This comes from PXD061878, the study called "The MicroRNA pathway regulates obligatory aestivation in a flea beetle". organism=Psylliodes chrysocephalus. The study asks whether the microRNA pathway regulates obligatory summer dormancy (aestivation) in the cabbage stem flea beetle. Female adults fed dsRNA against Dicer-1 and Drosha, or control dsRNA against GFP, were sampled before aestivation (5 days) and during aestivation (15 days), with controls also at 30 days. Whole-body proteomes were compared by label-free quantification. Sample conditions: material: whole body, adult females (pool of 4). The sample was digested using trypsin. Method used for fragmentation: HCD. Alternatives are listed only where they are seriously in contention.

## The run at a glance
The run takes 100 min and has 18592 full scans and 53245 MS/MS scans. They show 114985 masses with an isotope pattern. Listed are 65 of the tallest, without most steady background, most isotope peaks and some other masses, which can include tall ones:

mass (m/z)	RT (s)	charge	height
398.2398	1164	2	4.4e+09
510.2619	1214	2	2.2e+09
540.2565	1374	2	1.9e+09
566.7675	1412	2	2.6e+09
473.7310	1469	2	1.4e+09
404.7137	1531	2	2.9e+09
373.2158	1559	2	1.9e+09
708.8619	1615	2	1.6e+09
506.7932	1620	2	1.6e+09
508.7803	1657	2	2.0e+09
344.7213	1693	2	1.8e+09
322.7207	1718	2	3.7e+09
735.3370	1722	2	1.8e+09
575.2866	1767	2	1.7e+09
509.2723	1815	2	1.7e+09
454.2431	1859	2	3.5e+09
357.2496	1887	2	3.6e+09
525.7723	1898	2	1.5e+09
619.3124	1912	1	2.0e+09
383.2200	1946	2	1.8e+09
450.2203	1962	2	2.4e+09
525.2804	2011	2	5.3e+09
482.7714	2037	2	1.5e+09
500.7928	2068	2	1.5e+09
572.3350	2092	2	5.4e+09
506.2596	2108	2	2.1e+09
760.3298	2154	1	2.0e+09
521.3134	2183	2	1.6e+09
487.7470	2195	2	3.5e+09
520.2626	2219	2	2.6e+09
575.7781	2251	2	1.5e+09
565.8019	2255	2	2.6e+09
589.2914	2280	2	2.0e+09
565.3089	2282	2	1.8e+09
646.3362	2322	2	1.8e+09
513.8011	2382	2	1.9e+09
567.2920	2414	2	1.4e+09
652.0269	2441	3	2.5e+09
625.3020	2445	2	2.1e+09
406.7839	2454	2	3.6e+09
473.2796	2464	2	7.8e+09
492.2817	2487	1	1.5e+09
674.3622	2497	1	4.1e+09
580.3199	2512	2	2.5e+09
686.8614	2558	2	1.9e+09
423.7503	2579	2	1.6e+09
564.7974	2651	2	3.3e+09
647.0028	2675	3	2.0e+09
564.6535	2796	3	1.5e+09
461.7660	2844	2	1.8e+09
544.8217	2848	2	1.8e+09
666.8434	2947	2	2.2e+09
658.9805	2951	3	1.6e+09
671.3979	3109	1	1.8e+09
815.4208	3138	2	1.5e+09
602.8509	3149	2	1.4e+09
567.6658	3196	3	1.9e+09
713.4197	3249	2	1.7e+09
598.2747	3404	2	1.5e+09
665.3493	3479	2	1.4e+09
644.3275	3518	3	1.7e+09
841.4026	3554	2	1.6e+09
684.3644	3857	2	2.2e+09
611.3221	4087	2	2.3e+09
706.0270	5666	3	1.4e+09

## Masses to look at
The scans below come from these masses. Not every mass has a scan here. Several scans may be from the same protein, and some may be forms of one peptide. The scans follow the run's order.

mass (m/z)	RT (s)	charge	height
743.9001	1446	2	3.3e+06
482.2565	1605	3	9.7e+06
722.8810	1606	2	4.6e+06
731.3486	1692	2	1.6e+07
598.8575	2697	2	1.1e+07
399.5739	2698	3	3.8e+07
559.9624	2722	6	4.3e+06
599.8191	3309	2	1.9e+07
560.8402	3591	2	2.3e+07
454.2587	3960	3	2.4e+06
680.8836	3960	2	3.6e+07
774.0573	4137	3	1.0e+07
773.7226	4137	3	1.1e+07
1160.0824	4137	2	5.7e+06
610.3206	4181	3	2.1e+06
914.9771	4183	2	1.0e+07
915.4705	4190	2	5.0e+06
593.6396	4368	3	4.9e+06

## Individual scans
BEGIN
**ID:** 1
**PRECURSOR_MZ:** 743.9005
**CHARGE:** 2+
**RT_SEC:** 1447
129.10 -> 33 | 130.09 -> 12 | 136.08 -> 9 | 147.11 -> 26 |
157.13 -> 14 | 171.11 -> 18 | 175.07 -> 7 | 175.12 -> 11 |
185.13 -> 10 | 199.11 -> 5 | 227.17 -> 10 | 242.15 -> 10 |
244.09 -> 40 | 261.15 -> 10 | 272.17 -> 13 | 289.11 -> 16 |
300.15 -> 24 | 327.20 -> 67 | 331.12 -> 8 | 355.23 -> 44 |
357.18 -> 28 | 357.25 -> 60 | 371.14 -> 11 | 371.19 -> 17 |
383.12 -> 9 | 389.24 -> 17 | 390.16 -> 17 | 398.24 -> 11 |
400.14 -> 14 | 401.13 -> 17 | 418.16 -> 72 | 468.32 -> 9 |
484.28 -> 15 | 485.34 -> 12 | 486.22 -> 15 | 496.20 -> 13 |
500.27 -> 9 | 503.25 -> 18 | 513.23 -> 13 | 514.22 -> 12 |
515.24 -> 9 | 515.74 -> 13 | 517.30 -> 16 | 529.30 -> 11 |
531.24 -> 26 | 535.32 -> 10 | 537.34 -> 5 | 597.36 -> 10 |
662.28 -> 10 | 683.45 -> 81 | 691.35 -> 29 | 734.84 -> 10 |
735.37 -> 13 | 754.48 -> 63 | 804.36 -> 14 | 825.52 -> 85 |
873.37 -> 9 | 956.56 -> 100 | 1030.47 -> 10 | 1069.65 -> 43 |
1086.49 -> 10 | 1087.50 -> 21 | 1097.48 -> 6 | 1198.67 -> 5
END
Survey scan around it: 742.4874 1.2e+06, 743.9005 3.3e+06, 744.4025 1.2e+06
Peak identities:
mz,ion
129.10,y1-H2O
130.09,y1-NH3
147.11,y1
171.11,internal PT-CO
175.07,b2
199.11,internal PT
244.09,internal NE
289.11,b3
327.20,internal PTK
331.12,internal SNE
357.18,internal NEL
357.25,y3
390.16,a4
398.24,internal APTK
400.14,b4-H2O
401.13,b4-NH3
418.16,b4
468.32,y4-NH3
485.34,y4
503.25,a5
513.23,b5-H2O
514.22,b5-NH3
531.24,b5
535.32,y10++
537.34,internal PTKPL
662.28,b6
683.45,y6
754.48,y7
804.36,b8
825.52,y8
956.56,y9
1069.65,y10
1198.67,y11
Rank 1: SSNELMAAPTKPLK
Estimated confidence: confident, 99%
Protein: Cytochrome P450 (PSYICH_LOCUS5579, A0A9P0CUL1)

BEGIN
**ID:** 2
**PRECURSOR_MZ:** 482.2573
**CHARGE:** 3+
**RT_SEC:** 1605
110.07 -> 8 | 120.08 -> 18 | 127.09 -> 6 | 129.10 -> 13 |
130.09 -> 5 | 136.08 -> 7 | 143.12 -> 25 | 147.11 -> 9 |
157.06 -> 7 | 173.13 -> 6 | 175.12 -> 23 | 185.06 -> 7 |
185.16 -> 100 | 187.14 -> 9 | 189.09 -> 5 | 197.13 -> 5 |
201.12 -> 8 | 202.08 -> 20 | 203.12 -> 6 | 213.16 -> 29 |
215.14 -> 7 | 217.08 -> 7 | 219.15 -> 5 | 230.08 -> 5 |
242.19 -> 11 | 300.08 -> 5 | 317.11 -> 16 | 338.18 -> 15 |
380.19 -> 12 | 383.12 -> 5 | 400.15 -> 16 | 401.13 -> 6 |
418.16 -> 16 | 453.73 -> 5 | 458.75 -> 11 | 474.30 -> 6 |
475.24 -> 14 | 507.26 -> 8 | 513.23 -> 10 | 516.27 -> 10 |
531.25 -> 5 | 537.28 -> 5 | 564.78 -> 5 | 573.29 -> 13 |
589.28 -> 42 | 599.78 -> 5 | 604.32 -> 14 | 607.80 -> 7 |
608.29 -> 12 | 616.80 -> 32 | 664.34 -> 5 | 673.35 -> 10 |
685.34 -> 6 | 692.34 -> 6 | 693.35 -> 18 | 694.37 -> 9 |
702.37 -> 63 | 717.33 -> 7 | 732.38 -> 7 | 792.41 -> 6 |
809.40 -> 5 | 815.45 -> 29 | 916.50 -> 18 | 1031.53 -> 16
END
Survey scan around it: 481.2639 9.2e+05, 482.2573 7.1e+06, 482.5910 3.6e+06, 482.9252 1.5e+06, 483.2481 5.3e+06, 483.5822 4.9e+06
Peak identities:
mz,ion
110.07,immonium H
136.08,immonium Y
173.13,internal LS-CO
175.12,y1
185.16,a2
187.14,internal TI-CO
189.09,internal DT-CO
197.13,internal TI-H2O
201.12,internal LS
202.08,internal SN
213.16,b2
215.14,internal TI
217.08,internal DT
230.08,internal ND
317.11,internal SND
338.18,y2
418.16,internal SNDT
458.75,y7++
475.24,y3
507.26,y8-H2O++
516.27,y8++
564.78,y9-NH3++
573.29,y9++
589.28,y4
607.80,y10-H2O++
608.29,y10-NH3++
616.80,y10++
664.34,y11-H2O++
673.35,y11++
685.34,y5-NH3
702.37,y5
815.45,y6
916.50,y7
1031.53,y8
Rank 1: VLSNDTIINHYR
Estimated confidence: confident, 99%
Protein: Cytochrome P450 (PSYICH_LOCUS5579, A0A9P0CUL1)

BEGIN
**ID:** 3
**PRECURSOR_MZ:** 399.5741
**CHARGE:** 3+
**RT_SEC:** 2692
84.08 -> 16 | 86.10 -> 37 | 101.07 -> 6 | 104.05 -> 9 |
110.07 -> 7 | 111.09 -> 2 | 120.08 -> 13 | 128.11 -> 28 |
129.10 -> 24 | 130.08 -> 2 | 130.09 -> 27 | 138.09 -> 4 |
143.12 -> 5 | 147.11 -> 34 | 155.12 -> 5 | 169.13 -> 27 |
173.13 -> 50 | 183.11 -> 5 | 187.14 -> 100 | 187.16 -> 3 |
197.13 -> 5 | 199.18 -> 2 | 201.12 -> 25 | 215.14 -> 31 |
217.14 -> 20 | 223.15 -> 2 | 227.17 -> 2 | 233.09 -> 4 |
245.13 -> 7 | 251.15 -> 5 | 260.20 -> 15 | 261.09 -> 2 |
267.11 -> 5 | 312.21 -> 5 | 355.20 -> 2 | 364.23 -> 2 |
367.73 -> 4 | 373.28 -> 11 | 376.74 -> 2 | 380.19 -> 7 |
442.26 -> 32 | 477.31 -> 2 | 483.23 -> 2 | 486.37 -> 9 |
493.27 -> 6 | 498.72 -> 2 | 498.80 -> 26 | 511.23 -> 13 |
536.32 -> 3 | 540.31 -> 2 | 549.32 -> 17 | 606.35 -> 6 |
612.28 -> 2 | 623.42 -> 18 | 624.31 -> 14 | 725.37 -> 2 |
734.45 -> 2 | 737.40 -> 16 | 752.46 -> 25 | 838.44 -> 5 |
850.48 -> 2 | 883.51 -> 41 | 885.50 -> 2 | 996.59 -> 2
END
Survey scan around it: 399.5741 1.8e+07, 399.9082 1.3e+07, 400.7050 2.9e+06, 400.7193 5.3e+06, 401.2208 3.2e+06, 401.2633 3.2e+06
Peak identities:
mz,ion
84.08,immonium K-NH3
86.10,immonium L/I
104.05,immonium M
110.07,immonium H
129.10,y1-H2O
130.09,y1-NH3
147.11,y1
173.13,a2
183.11,b2-H2O
187.14,y3++
197.13,internal TL-H2O
199.18,internal LL-CO
201.12,b2
215.14,internal TL
217.14,internal LM-CO
227.17,internal LL
233.09,internal ME-CO
245.13,internal LM
251.15,internal HL
260.20,y2
261.09,internal ME
267.11,internal EH
312.21,y5++
364.23,internal HLL
367.73,y6-H2O++
373.28,y3
376.74,y6++
380.19,internal EHL
442.26,y7++
477.31,internal HLLL
486.37,y4
493.27,internal EHLL
498.80,y8++
511.23,internal LMEH
540.31,y9-H2O++
549.32,y9++
623.42,y5
734.45,y6-H2O
752.46,y6
883.51,y7
996.59,y8
Rank 1: VTLMEHLLLK
Estimated confidence: confident, 99%
Protein: Cytochrome P450 (PSYICH_LOCUS5579, A0A9P0CUL1)

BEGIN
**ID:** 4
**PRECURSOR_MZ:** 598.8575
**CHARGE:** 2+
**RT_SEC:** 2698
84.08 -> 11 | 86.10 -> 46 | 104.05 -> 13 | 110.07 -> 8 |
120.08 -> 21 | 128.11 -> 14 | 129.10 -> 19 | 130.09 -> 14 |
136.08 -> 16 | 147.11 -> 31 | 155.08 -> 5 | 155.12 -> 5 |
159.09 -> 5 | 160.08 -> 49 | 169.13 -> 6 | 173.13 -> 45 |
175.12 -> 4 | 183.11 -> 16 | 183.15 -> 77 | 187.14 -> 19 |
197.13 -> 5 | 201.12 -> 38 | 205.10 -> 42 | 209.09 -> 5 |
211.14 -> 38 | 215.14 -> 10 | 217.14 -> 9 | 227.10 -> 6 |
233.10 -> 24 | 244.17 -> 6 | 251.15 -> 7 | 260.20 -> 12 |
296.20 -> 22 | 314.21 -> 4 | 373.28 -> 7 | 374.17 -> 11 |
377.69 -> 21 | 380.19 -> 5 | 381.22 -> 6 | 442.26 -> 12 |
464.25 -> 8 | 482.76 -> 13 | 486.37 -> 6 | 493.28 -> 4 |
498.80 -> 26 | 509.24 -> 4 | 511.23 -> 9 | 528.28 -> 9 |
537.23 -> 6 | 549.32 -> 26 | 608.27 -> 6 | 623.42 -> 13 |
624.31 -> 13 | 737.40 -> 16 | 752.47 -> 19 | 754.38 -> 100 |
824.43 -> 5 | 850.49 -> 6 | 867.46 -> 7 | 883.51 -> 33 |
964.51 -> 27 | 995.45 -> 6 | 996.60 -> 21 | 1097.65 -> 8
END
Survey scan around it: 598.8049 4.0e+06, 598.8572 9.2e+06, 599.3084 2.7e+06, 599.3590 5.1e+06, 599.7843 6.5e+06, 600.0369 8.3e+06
Same neutral mass as scan 3, at another charge and at about the same time. The peaks in common include that scan's y4, y5, y6, y7, y7++, y8, y8++ and y9++.
Peak identities:
mz,ion
84.08,immonium K-NH3
86.10,immonium L/I
104.05,immonium M
110.07,immonium H
129.10,y1-H2O
130.09,y1-NH3
147.11,y1
173.13,a2
183.11,b2-H2O
201.12,b2
260.20,y2
296.20,b3-H2O
314.21,b3
373.28,y3
380.19,internal EHL
442.26,y7++
486.37,y4
498.80,y8++
511.23,internal LMEH
549.32,y9++
623.42,y5
752.47,y6
824.43,b7
883.51,y7
996.60,y8
Rank 1: VTLMEHLLLK
Estimated confidence: confident, 99%
Protein: Cytochrome P450 (PSYICH_LOCUS5579, A0A9P0CUL1)

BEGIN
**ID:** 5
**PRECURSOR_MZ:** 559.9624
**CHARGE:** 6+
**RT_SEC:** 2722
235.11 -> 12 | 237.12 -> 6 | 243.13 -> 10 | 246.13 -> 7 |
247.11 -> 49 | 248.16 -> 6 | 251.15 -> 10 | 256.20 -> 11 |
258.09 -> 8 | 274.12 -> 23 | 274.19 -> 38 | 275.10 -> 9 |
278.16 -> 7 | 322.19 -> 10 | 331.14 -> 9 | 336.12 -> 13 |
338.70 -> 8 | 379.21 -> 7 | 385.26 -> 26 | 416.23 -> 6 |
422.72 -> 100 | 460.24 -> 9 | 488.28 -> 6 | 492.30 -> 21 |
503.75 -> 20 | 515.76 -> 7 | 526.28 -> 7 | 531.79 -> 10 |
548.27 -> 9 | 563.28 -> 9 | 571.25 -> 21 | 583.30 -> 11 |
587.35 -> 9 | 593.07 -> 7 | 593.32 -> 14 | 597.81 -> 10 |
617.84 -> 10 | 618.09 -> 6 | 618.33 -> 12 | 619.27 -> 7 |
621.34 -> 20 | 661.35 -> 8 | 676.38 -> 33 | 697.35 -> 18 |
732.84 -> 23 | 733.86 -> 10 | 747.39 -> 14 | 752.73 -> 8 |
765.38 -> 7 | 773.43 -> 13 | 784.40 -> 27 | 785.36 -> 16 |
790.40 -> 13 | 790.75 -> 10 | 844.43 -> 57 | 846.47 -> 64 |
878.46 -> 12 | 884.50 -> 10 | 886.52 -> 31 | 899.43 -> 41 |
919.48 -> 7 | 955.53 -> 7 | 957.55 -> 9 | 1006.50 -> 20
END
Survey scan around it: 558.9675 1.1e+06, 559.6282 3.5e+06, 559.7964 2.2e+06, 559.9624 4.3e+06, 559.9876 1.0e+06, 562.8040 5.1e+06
Peak identities:
mz,ion
251.15,b2
338.70,y6++
379.21,b4
385.26,y3
460.24,y8++
515.76,y9-NH3++
526.28,b5
583.30,b6
597.81,y10++
752.73,y20+++
785.36,b8
919.48,y8
Rank 1: LHGAFGSDVVLLSRPEHASAIFQNEGPHPIR with an M+3 precursor
Estimated confidence: fairly confident, 85%
Protein: Cytochrome P450 (PSYICH_LOCUS5579, A0A9P0CUL1)

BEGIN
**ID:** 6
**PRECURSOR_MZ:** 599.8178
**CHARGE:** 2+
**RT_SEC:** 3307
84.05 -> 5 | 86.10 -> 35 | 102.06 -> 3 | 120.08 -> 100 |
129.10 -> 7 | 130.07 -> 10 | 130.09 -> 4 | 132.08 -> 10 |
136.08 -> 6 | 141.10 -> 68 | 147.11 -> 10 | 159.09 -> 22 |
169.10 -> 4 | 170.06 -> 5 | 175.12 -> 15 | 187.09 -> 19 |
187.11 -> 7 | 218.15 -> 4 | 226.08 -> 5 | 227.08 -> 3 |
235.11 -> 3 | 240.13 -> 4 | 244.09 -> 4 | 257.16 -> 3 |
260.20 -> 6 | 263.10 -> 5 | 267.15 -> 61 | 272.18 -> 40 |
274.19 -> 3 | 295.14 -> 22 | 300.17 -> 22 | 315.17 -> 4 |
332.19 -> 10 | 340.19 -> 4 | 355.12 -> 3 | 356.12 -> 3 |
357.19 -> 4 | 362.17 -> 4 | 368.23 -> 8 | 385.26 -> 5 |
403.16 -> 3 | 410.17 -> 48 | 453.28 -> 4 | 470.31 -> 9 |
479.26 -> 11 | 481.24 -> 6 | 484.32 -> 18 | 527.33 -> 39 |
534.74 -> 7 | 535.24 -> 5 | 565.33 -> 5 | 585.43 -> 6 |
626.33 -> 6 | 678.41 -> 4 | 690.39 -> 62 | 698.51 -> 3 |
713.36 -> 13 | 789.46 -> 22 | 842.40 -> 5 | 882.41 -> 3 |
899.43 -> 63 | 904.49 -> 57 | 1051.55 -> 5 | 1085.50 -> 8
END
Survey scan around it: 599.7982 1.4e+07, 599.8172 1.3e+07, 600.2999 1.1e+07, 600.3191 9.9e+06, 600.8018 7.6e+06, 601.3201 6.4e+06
Peak identities:
mz,ion
120.08,immonium F
136.08,immonium Y
175.12,y1
235.11,internal FD-CO
257.16,y2-NH3
263.10,internal FD
267.15,a2
274.19,y2
295.14,b2
362.17,internal FDV
410.17,b3
453.28,y4-NH3
470.31,y4
527.33,y5
690.39,y6
789.46,y7
904.49,y8
1051.55,y9
Rank 1: FFDVYGPVVR
Estimated confidence: confident, 99%
Protein: Cytochrome P450 (PSYICH_LOCUS5579, A0A9P0CUL1)

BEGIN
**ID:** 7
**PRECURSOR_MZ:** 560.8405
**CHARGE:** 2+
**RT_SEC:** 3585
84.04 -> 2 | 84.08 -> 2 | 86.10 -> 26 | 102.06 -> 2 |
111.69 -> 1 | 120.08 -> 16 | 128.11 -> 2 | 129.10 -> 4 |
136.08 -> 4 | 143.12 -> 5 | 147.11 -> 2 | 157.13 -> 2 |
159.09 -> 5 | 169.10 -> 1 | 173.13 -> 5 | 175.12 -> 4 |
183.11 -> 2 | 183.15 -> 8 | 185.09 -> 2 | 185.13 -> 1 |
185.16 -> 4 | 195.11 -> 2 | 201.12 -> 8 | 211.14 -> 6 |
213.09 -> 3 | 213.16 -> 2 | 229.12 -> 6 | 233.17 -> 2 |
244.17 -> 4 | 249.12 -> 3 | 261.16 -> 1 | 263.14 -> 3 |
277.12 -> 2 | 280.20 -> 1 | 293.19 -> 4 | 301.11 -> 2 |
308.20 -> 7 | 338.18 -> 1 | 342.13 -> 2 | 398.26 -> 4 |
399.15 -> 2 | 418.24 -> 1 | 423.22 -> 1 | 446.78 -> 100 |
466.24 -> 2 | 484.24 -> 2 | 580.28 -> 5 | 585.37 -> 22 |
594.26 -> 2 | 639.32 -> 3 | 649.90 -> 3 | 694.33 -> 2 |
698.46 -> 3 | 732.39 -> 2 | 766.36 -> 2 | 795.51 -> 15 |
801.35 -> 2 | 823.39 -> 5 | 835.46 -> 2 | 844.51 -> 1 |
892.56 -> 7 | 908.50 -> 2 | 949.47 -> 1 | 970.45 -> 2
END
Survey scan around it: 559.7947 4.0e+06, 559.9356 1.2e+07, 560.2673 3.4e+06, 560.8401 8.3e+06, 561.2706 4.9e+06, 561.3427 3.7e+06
Peak identities:
mz,ion
86.10,immonium L/I
175.12,y1
183.15,internal PI-CO
185.09,internal DP-CO
195.11,internal PP
201.12,a2
211.14,internal PI
213.09,internal DP
229.12,b2
293.19,y5++
308.20,internal PPI
398.26,y7++
423.22,b4
446.78,y8++
585.37,y5
698.46,y6
795.51,y7
892.56,y8
Rank 1: LDPPIPILSR
Estimated confidence: confident, 99%
Protein: Cytochrome P450 (PSYICH_LOCUS5579, A0A9P0CUL1)
Another precursor seems to contribute: VTPDEGLFGWNQYR, 3+, precursor 561.27. Ions: y2 338.18, y3 466.24, y4 580.28, y5 766.36, y6 823.39, y7 970.45

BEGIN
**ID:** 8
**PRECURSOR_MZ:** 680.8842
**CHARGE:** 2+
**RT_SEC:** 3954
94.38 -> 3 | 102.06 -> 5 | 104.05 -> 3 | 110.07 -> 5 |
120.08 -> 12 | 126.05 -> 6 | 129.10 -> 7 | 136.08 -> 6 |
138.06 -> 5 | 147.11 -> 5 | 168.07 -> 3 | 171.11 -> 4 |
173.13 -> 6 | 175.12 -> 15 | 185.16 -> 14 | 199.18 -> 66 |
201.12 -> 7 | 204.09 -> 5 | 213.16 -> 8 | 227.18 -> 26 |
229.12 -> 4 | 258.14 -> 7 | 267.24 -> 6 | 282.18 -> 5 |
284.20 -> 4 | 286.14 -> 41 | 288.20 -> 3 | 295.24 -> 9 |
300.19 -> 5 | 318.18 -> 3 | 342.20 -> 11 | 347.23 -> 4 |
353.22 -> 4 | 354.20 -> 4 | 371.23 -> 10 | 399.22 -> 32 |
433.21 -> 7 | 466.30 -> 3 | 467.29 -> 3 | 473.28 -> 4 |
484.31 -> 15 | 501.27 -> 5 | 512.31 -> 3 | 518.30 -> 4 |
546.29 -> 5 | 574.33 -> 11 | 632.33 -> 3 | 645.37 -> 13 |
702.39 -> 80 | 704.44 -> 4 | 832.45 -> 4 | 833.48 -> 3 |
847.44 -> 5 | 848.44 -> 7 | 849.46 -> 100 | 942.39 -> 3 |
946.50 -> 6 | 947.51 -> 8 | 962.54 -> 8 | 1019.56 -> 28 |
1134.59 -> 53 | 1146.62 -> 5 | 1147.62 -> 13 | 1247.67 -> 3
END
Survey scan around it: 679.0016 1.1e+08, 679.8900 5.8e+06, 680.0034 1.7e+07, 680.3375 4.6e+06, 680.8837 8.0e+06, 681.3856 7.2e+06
Peak identities:
mz,ion
120.08,immonium F
171.11,internal GL
175.12,y1
199.18,a2
201.12,internal LD-CO
227.18,b2
229.12,internal LD
286.14,internal LDG
288.20,y2
318.18,internal GLF
342.20,b3
371.23,a4
399.22,b4
433.21,internal DGLF
473.28,y4
484.31,a5
512.31,b5
574.33,y5
645.37,y6
702.39,y7
849.46,y8
962.54,y9
1019.56,y10
1134.59,y11
1247.67,y12
Rank 1: LLDGLFGATNAIR
Estimated confidence: confident, 99%
Protein: Cytochrome P450 (PSYICH_LOCUS5579, A0A9P0CUL1)

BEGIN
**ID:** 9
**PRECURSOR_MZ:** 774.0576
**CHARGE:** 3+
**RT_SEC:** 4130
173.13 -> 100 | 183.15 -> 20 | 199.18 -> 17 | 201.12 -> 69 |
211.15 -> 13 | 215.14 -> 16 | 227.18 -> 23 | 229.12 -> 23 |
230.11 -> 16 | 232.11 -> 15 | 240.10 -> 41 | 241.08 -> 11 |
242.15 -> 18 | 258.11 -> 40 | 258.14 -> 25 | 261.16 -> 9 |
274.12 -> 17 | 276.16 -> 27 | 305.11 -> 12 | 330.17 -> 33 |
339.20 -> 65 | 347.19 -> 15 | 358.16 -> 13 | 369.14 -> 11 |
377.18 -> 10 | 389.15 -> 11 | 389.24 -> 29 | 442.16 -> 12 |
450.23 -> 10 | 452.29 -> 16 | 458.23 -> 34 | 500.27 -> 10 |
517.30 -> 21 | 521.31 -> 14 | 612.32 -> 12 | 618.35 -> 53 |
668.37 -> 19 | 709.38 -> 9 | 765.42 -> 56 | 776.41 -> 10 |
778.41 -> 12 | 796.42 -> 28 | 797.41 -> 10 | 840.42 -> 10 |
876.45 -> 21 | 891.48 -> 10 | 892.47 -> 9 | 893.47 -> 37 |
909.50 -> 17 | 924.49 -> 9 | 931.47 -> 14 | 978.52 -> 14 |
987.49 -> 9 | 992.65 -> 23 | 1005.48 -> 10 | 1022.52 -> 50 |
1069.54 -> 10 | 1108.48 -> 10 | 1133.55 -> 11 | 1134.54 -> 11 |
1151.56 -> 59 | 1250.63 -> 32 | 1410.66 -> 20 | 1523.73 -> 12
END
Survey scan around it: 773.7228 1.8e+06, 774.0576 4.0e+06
Peak identities:
mz,ion
173.13,a2
183.15,internal PL-CO
201.12,b2
211.15,internal PL
229.12,internal VE
230.11,internal TQ
240.10,internal EQ-H2O
242.15,internal LQ
258.11,internal EQ
258.14,y2-H2O
274.12,internal LC[Carbamidomethyl]
276.16,y2
330.17,b3
339.20,internal QPL
358.16,internal VEE
377.18,internal QFT
389.15,internal C[Carbamidomethyl]VE
389.24,y3
452.29,internal PLQL
458.23,b4
500.27,y4-NH3
517.30,y4
612.32,internal PLQLC[Carbamidomethyl]
618.35,y5
668.37,b6
765.42,y6
778.41,b7-H2O
796.42,b7
876.45,y7-NH3
892.47,b8-NH3
893.47,y7
909.50,b8
931.47,y15++
1005.48,y8-NH3
1022.52,y8
1069.54,b9
1133.55,y9-H2O
1134.54,y9-NH3
1151.56,y9
1250.63,y10
1410.66,y11
Rank 1: SIEQPLQLC[Carbamidomethyl]VEEQFTQIEK with an M+1 precursor
Estimated confidence: confident, 99%
Protein: Cytochrome P450 (PSYICH_LOCUS5579, A0A9P0CUL1)

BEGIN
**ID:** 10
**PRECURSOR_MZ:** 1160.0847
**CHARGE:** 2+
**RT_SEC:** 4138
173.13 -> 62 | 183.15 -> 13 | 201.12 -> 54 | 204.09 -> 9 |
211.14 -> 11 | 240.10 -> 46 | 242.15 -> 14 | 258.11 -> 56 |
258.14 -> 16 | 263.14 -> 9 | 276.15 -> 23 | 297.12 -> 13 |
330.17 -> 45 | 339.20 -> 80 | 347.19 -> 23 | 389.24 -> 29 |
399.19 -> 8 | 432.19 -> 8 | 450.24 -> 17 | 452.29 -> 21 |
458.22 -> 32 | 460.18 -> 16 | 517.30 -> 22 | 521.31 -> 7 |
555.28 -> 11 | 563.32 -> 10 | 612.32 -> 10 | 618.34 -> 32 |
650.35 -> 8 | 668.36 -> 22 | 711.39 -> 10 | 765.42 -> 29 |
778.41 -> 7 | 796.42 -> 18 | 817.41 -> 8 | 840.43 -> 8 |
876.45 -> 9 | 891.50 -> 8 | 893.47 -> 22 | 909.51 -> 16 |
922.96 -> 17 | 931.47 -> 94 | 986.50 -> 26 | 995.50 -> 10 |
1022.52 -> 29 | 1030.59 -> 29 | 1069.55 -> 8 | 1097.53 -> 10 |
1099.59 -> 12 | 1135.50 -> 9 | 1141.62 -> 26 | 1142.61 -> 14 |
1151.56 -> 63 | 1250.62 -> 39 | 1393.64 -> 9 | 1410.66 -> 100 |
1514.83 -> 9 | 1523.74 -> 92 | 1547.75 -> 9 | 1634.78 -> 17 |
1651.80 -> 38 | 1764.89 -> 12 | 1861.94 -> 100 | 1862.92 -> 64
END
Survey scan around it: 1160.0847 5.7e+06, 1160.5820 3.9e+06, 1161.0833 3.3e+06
Peak identities:
mz,ion
173.13,a2
183.15,internal PL-CO
201.12,b2
211.14,internal PL
240.10,internal EQ-H2O
242.15,internal LQ
258.11,internal EQ
258.14,y2-H2O
276.15,y2
330.17,b3
339.20,internal QPL
389.24,y3
452.29,internal PLQL
458.22,b4
517.30,y4
555.28,b5
612.32,internal PLQLC[Carbamidomethyl]
618.34,y5
650.35,b6-H2O
668.36,b6
711.39,internal PLQLC[Carbamidomethyl]V
765.42,y6
778.41,b7-H2O
796.42,b7
817.41,y13-H2O++
876.45,y7-NH3
891.50,b8-H2O
893.47,y7
909.51,b8
922.96,y15-NH3++
931.47,y15++
986.50,y16-H2O++
995.50,y16++
1022.52,y8
1069.55,b9
1151.56,y9
1250.62,y10
1393.64,y11-NH3
1410.66,y11
1523.74,y12
1634.78,y13-NH3
1651.80,y13
1764.89,y14
1861.94,y15
Rank 1: SIEQPLQLC[Carbamidomethyl]VEEQFTQIEK
Estimated confidence: confident, 99%
Protein: Cytochrome P450 (PSYICH_LOCUS5579, A0A9P0CUL1)

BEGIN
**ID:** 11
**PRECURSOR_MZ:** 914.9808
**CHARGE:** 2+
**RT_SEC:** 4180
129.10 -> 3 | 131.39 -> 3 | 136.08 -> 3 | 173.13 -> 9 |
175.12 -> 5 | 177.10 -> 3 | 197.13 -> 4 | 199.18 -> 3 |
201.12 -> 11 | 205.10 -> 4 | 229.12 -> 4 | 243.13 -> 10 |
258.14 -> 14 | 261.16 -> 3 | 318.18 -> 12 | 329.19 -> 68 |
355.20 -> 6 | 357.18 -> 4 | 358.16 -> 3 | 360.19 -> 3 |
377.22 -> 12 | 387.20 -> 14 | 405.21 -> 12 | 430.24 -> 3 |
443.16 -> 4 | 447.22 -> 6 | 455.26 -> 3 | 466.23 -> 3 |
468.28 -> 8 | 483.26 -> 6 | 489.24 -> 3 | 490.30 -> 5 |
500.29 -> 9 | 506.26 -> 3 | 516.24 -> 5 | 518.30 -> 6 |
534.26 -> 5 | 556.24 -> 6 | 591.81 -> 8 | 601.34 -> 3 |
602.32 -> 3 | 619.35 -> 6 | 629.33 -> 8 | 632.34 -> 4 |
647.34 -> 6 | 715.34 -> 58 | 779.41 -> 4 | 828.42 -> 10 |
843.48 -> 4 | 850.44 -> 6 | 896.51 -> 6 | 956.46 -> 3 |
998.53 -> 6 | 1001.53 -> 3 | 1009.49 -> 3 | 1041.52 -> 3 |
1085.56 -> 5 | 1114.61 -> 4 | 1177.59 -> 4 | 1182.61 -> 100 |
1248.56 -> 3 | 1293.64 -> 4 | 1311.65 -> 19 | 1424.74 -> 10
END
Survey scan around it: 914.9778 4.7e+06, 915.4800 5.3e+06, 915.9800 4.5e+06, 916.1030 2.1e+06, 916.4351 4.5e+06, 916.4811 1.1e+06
Peak identities:
mz,ion
173.13,a2
175.12,y1
177.10,internal GF-CO
201.12,b2
205.10,internal GF
243.13,internal LE
258.14,b3
261.16,internal FL
318.18,internal IGF
329.19,y3
355.20,internal PSGL
377.22,a4
387.20,b4-H2O
405.21,b4
447.22,internal GFLE
468.28,internal PSGLI
490.30,a5
500.29,b5-H2O
518.30,b5
591.81,y12++
619.35,a6
629.33,b6-H2O
647.34,b6
715.34,y7
828.42,y8
998.53,y10
1001.53,b10
1085.56,y11
1114.61,b11
1182.61,y12
1293.64,y13-H2O
1311.65,y13
1424.74,y14
Rank 1: SIGFLEPSGLIPSSDPGR
Estimated confidence: fairly confident, 90%
Protein: Cytochrome P450 (PSYICH_LOCUS5579, A0A9P0CUL1)

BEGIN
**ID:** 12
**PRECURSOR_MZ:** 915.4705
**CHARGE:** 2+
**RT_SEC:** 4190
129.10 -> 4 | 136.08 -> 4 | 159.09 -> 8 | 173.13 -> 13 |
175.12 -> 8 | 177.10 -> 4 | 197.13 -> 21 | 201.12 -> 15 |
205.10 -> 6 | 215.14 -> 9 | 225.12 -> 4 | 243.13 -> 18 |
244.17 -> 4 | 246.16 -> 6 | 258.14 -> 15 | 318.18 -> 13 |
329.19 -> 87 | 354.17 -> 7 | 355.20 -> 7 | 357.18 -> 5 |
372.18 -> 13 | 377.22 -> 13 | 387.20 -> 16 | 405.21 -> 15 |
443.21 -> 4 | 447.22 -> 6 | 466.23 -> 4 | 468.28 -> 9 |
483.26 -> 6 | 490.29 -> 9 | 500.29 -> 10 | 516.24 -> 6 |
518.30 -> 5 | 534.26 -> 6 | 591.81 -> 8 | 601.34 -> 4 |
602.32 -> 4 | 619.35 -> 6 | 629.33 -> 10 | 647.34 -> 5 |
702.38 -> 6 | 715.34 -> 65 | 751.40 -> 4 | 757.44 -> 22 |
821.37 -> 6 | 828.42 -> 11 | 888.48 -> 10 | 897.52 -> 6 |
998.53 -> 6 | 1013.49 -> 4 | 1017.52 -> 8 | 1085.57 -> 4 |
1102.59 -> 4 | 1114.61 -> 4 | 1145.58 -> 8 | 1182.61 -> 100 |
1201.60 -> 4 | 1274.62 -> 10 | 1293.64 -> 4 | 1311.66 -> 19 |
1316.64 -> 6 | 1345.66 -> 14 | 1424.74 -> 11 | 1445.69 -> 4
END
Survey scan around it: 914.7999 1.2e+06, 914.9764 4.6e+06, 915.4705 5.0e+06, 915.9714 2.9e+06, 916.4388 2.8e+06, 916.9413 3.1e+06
Peak identities:
mz,ion
173.13,a2
175.12,y1
177.10,internal GF-CO
201.12,b2
205.10,internal GF
215.14,internal LE-CO
225.12,internal LE-H2O
243.13,internal LE
258.14,b3
318.18,internal IGF
329.19,y3
355.20,internal PSGL
377.22,a4
387.20,b4-H2O
405.21,b4
447.22,internal GFLE
468.28,internal PSGLI
500.29,b5-H2O
518.30,b5
591.81,y12++
619.35,a6
629.33,b6-H2O
647.34,b6
715.34,y7
828.42,y8
998.53,y10
1114.61,b11
1182.61,y12
1293.64,y13-H2O
1311.66,y13
1424.74,y14
Rank 1: SIGFLEPSGLIPSSDPGR with an M+1 precursor
Estimated confidence: fairly confident, 90%
Protein: Cytochrome P450 (PSYICH_LOCUS5579, A0A9P0CUL1)

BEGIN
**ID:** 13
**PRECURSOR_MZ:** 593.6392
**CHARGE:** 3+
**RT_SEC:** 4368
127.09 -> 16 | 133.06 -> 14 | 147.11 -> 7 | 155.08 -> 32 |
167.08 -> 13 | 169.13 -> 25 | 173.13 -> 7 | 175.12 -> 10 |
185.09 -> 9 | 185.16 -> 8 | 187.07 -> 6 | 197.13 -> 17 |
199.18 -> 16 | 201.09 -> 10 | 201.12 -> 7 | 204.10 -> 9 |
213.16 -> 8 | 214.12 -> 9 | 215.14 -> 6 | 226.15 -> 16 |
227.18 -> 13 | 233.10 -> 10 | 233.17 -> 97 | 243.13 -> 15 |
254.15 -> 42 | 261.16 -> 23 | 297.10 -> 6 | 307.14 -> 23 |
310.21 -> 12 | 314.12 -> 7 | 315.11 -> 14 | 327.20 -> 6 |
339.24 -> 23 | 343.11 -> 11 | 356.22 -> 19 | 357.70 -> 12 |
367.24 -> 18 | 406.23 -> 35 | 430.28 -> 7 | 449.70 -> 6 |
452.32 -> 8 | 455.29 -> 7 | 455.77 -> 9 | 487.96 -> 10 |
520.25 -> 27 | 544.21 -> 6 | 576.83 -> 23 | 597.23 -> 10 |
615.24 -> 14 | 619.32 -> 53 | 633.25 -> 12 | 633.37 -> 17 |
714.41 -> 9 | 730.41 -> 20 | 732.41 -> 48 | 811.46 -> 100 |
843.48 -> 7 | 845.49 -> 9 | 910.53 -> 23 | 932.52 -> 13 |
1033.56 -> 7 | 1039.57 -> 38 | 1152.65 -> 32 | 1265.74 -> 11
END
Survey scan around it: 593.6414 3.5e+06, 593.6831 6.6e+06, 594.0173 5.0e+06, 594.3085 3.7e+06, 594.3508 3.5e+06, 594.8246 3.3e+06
Peak identities:
mz,ion
147.11,y1
233.10,a2
307.14,y2
314.12,b3-H2O
327.20,internal IVN
520.25,y4
544.21,b5-H2O
615.24,b6-H2O
619.32,y5
633.25,b6
732.41,y6
845.49,y7
932.52,y8
1033.56,y9
Rank 1: EMAETAITSLIVNVC[Carbamidomethyl]K
Estimated confidence: confident, 99%
Protein: Cytochrome P450 (PSYICH_LOCUS5579, A0A9P0CUL1)

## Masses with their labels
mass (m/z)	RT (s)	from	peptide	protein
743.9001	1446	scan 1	SSNELMAAPTKPLK	Cytochrome P450 (A0A9P0CUL1)
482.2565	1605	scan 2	VLSNDTIINHYR	Cytochrome P450 (A0A9P0CUL1)
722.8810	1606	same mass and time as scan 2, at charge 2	VLSNDTIINHYR	Cytochrome P450 (A0A9P0CUL1)
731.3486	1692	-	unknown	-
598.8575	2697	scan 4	VTLMEHLLLK	Cytochrome P450 (A0A9P0CUL1)
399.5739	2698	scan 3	VTLMEHLLLK	Cytochrome P450 (A0A9P0CUL1)
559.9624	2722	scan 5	LHGAFGSDVVLLSRPEHASAIFQNEGPHPIR with an M+3 precursor	Cytochrome P450 (A0A9P0CUL1)
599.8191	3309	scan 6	FFDVYGPVVR	Cytochrome P450 (A0A9P0CUL1)
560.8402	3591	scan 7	LDPPIPILSR	Cytochrome P450 (A0A9P0CUL1)
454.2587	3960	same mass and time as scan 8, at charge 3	LLDGLFGATNAIR	Cytochrome P450 (A0A9P0CUL1)
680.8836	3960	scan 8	LLDGLFGATNAIR	Cytochrome P450 (A0A9P0CUL1)
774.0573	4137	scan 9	SIEQPLQLC[Carbamidomethyl]VEEQFTQIEK with an M+1 precursor	Cytochrome P450 (A0A9P0CUL1)
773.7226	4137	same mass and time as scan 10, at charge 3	SIEQPLQLC[Carbamidomethyl]VEEQFTQIEK	Cytochrome P450 (A0A9P0CUL1)
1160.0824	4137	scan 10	SIEQPLQLC[Carbamidomethyl]VEEQFTQIEK	Cytochrome P450 (A0A9P0CUL1)
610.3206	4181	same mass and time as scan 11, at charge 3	SIGFLEPSGLIPSSDPGR	Cytochrome P450 (A0A9P0CUL1)
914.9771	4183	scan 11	SIGFLEPSGLIPSSDPGR	Cytochrome P450 (A0A9P0CUL1)
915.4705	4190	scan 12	SIGFLEPSGLIPSSDPGR with an M+1 precursor	Cytochrome P450 (A0A9P0CUL1)
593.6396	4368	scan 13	EMAETAITSLIVNVC[Carbamidomethyl]K	Cytochrome P450 (A0A9P0CUL1)

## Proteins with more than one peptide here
- Scans 1, 2, 3, 4, 5, 6, 7, 8, 9, 10, 11, 12 and 13: 10 peptides of Cytochrome P450 (PSYICH_LOCUS5579, A0A9P0CUL1). These scans cover residues 131-171, 206-224, 267-297, 352-361, 437-458, 521-536 and 549-562 of its 569 residues.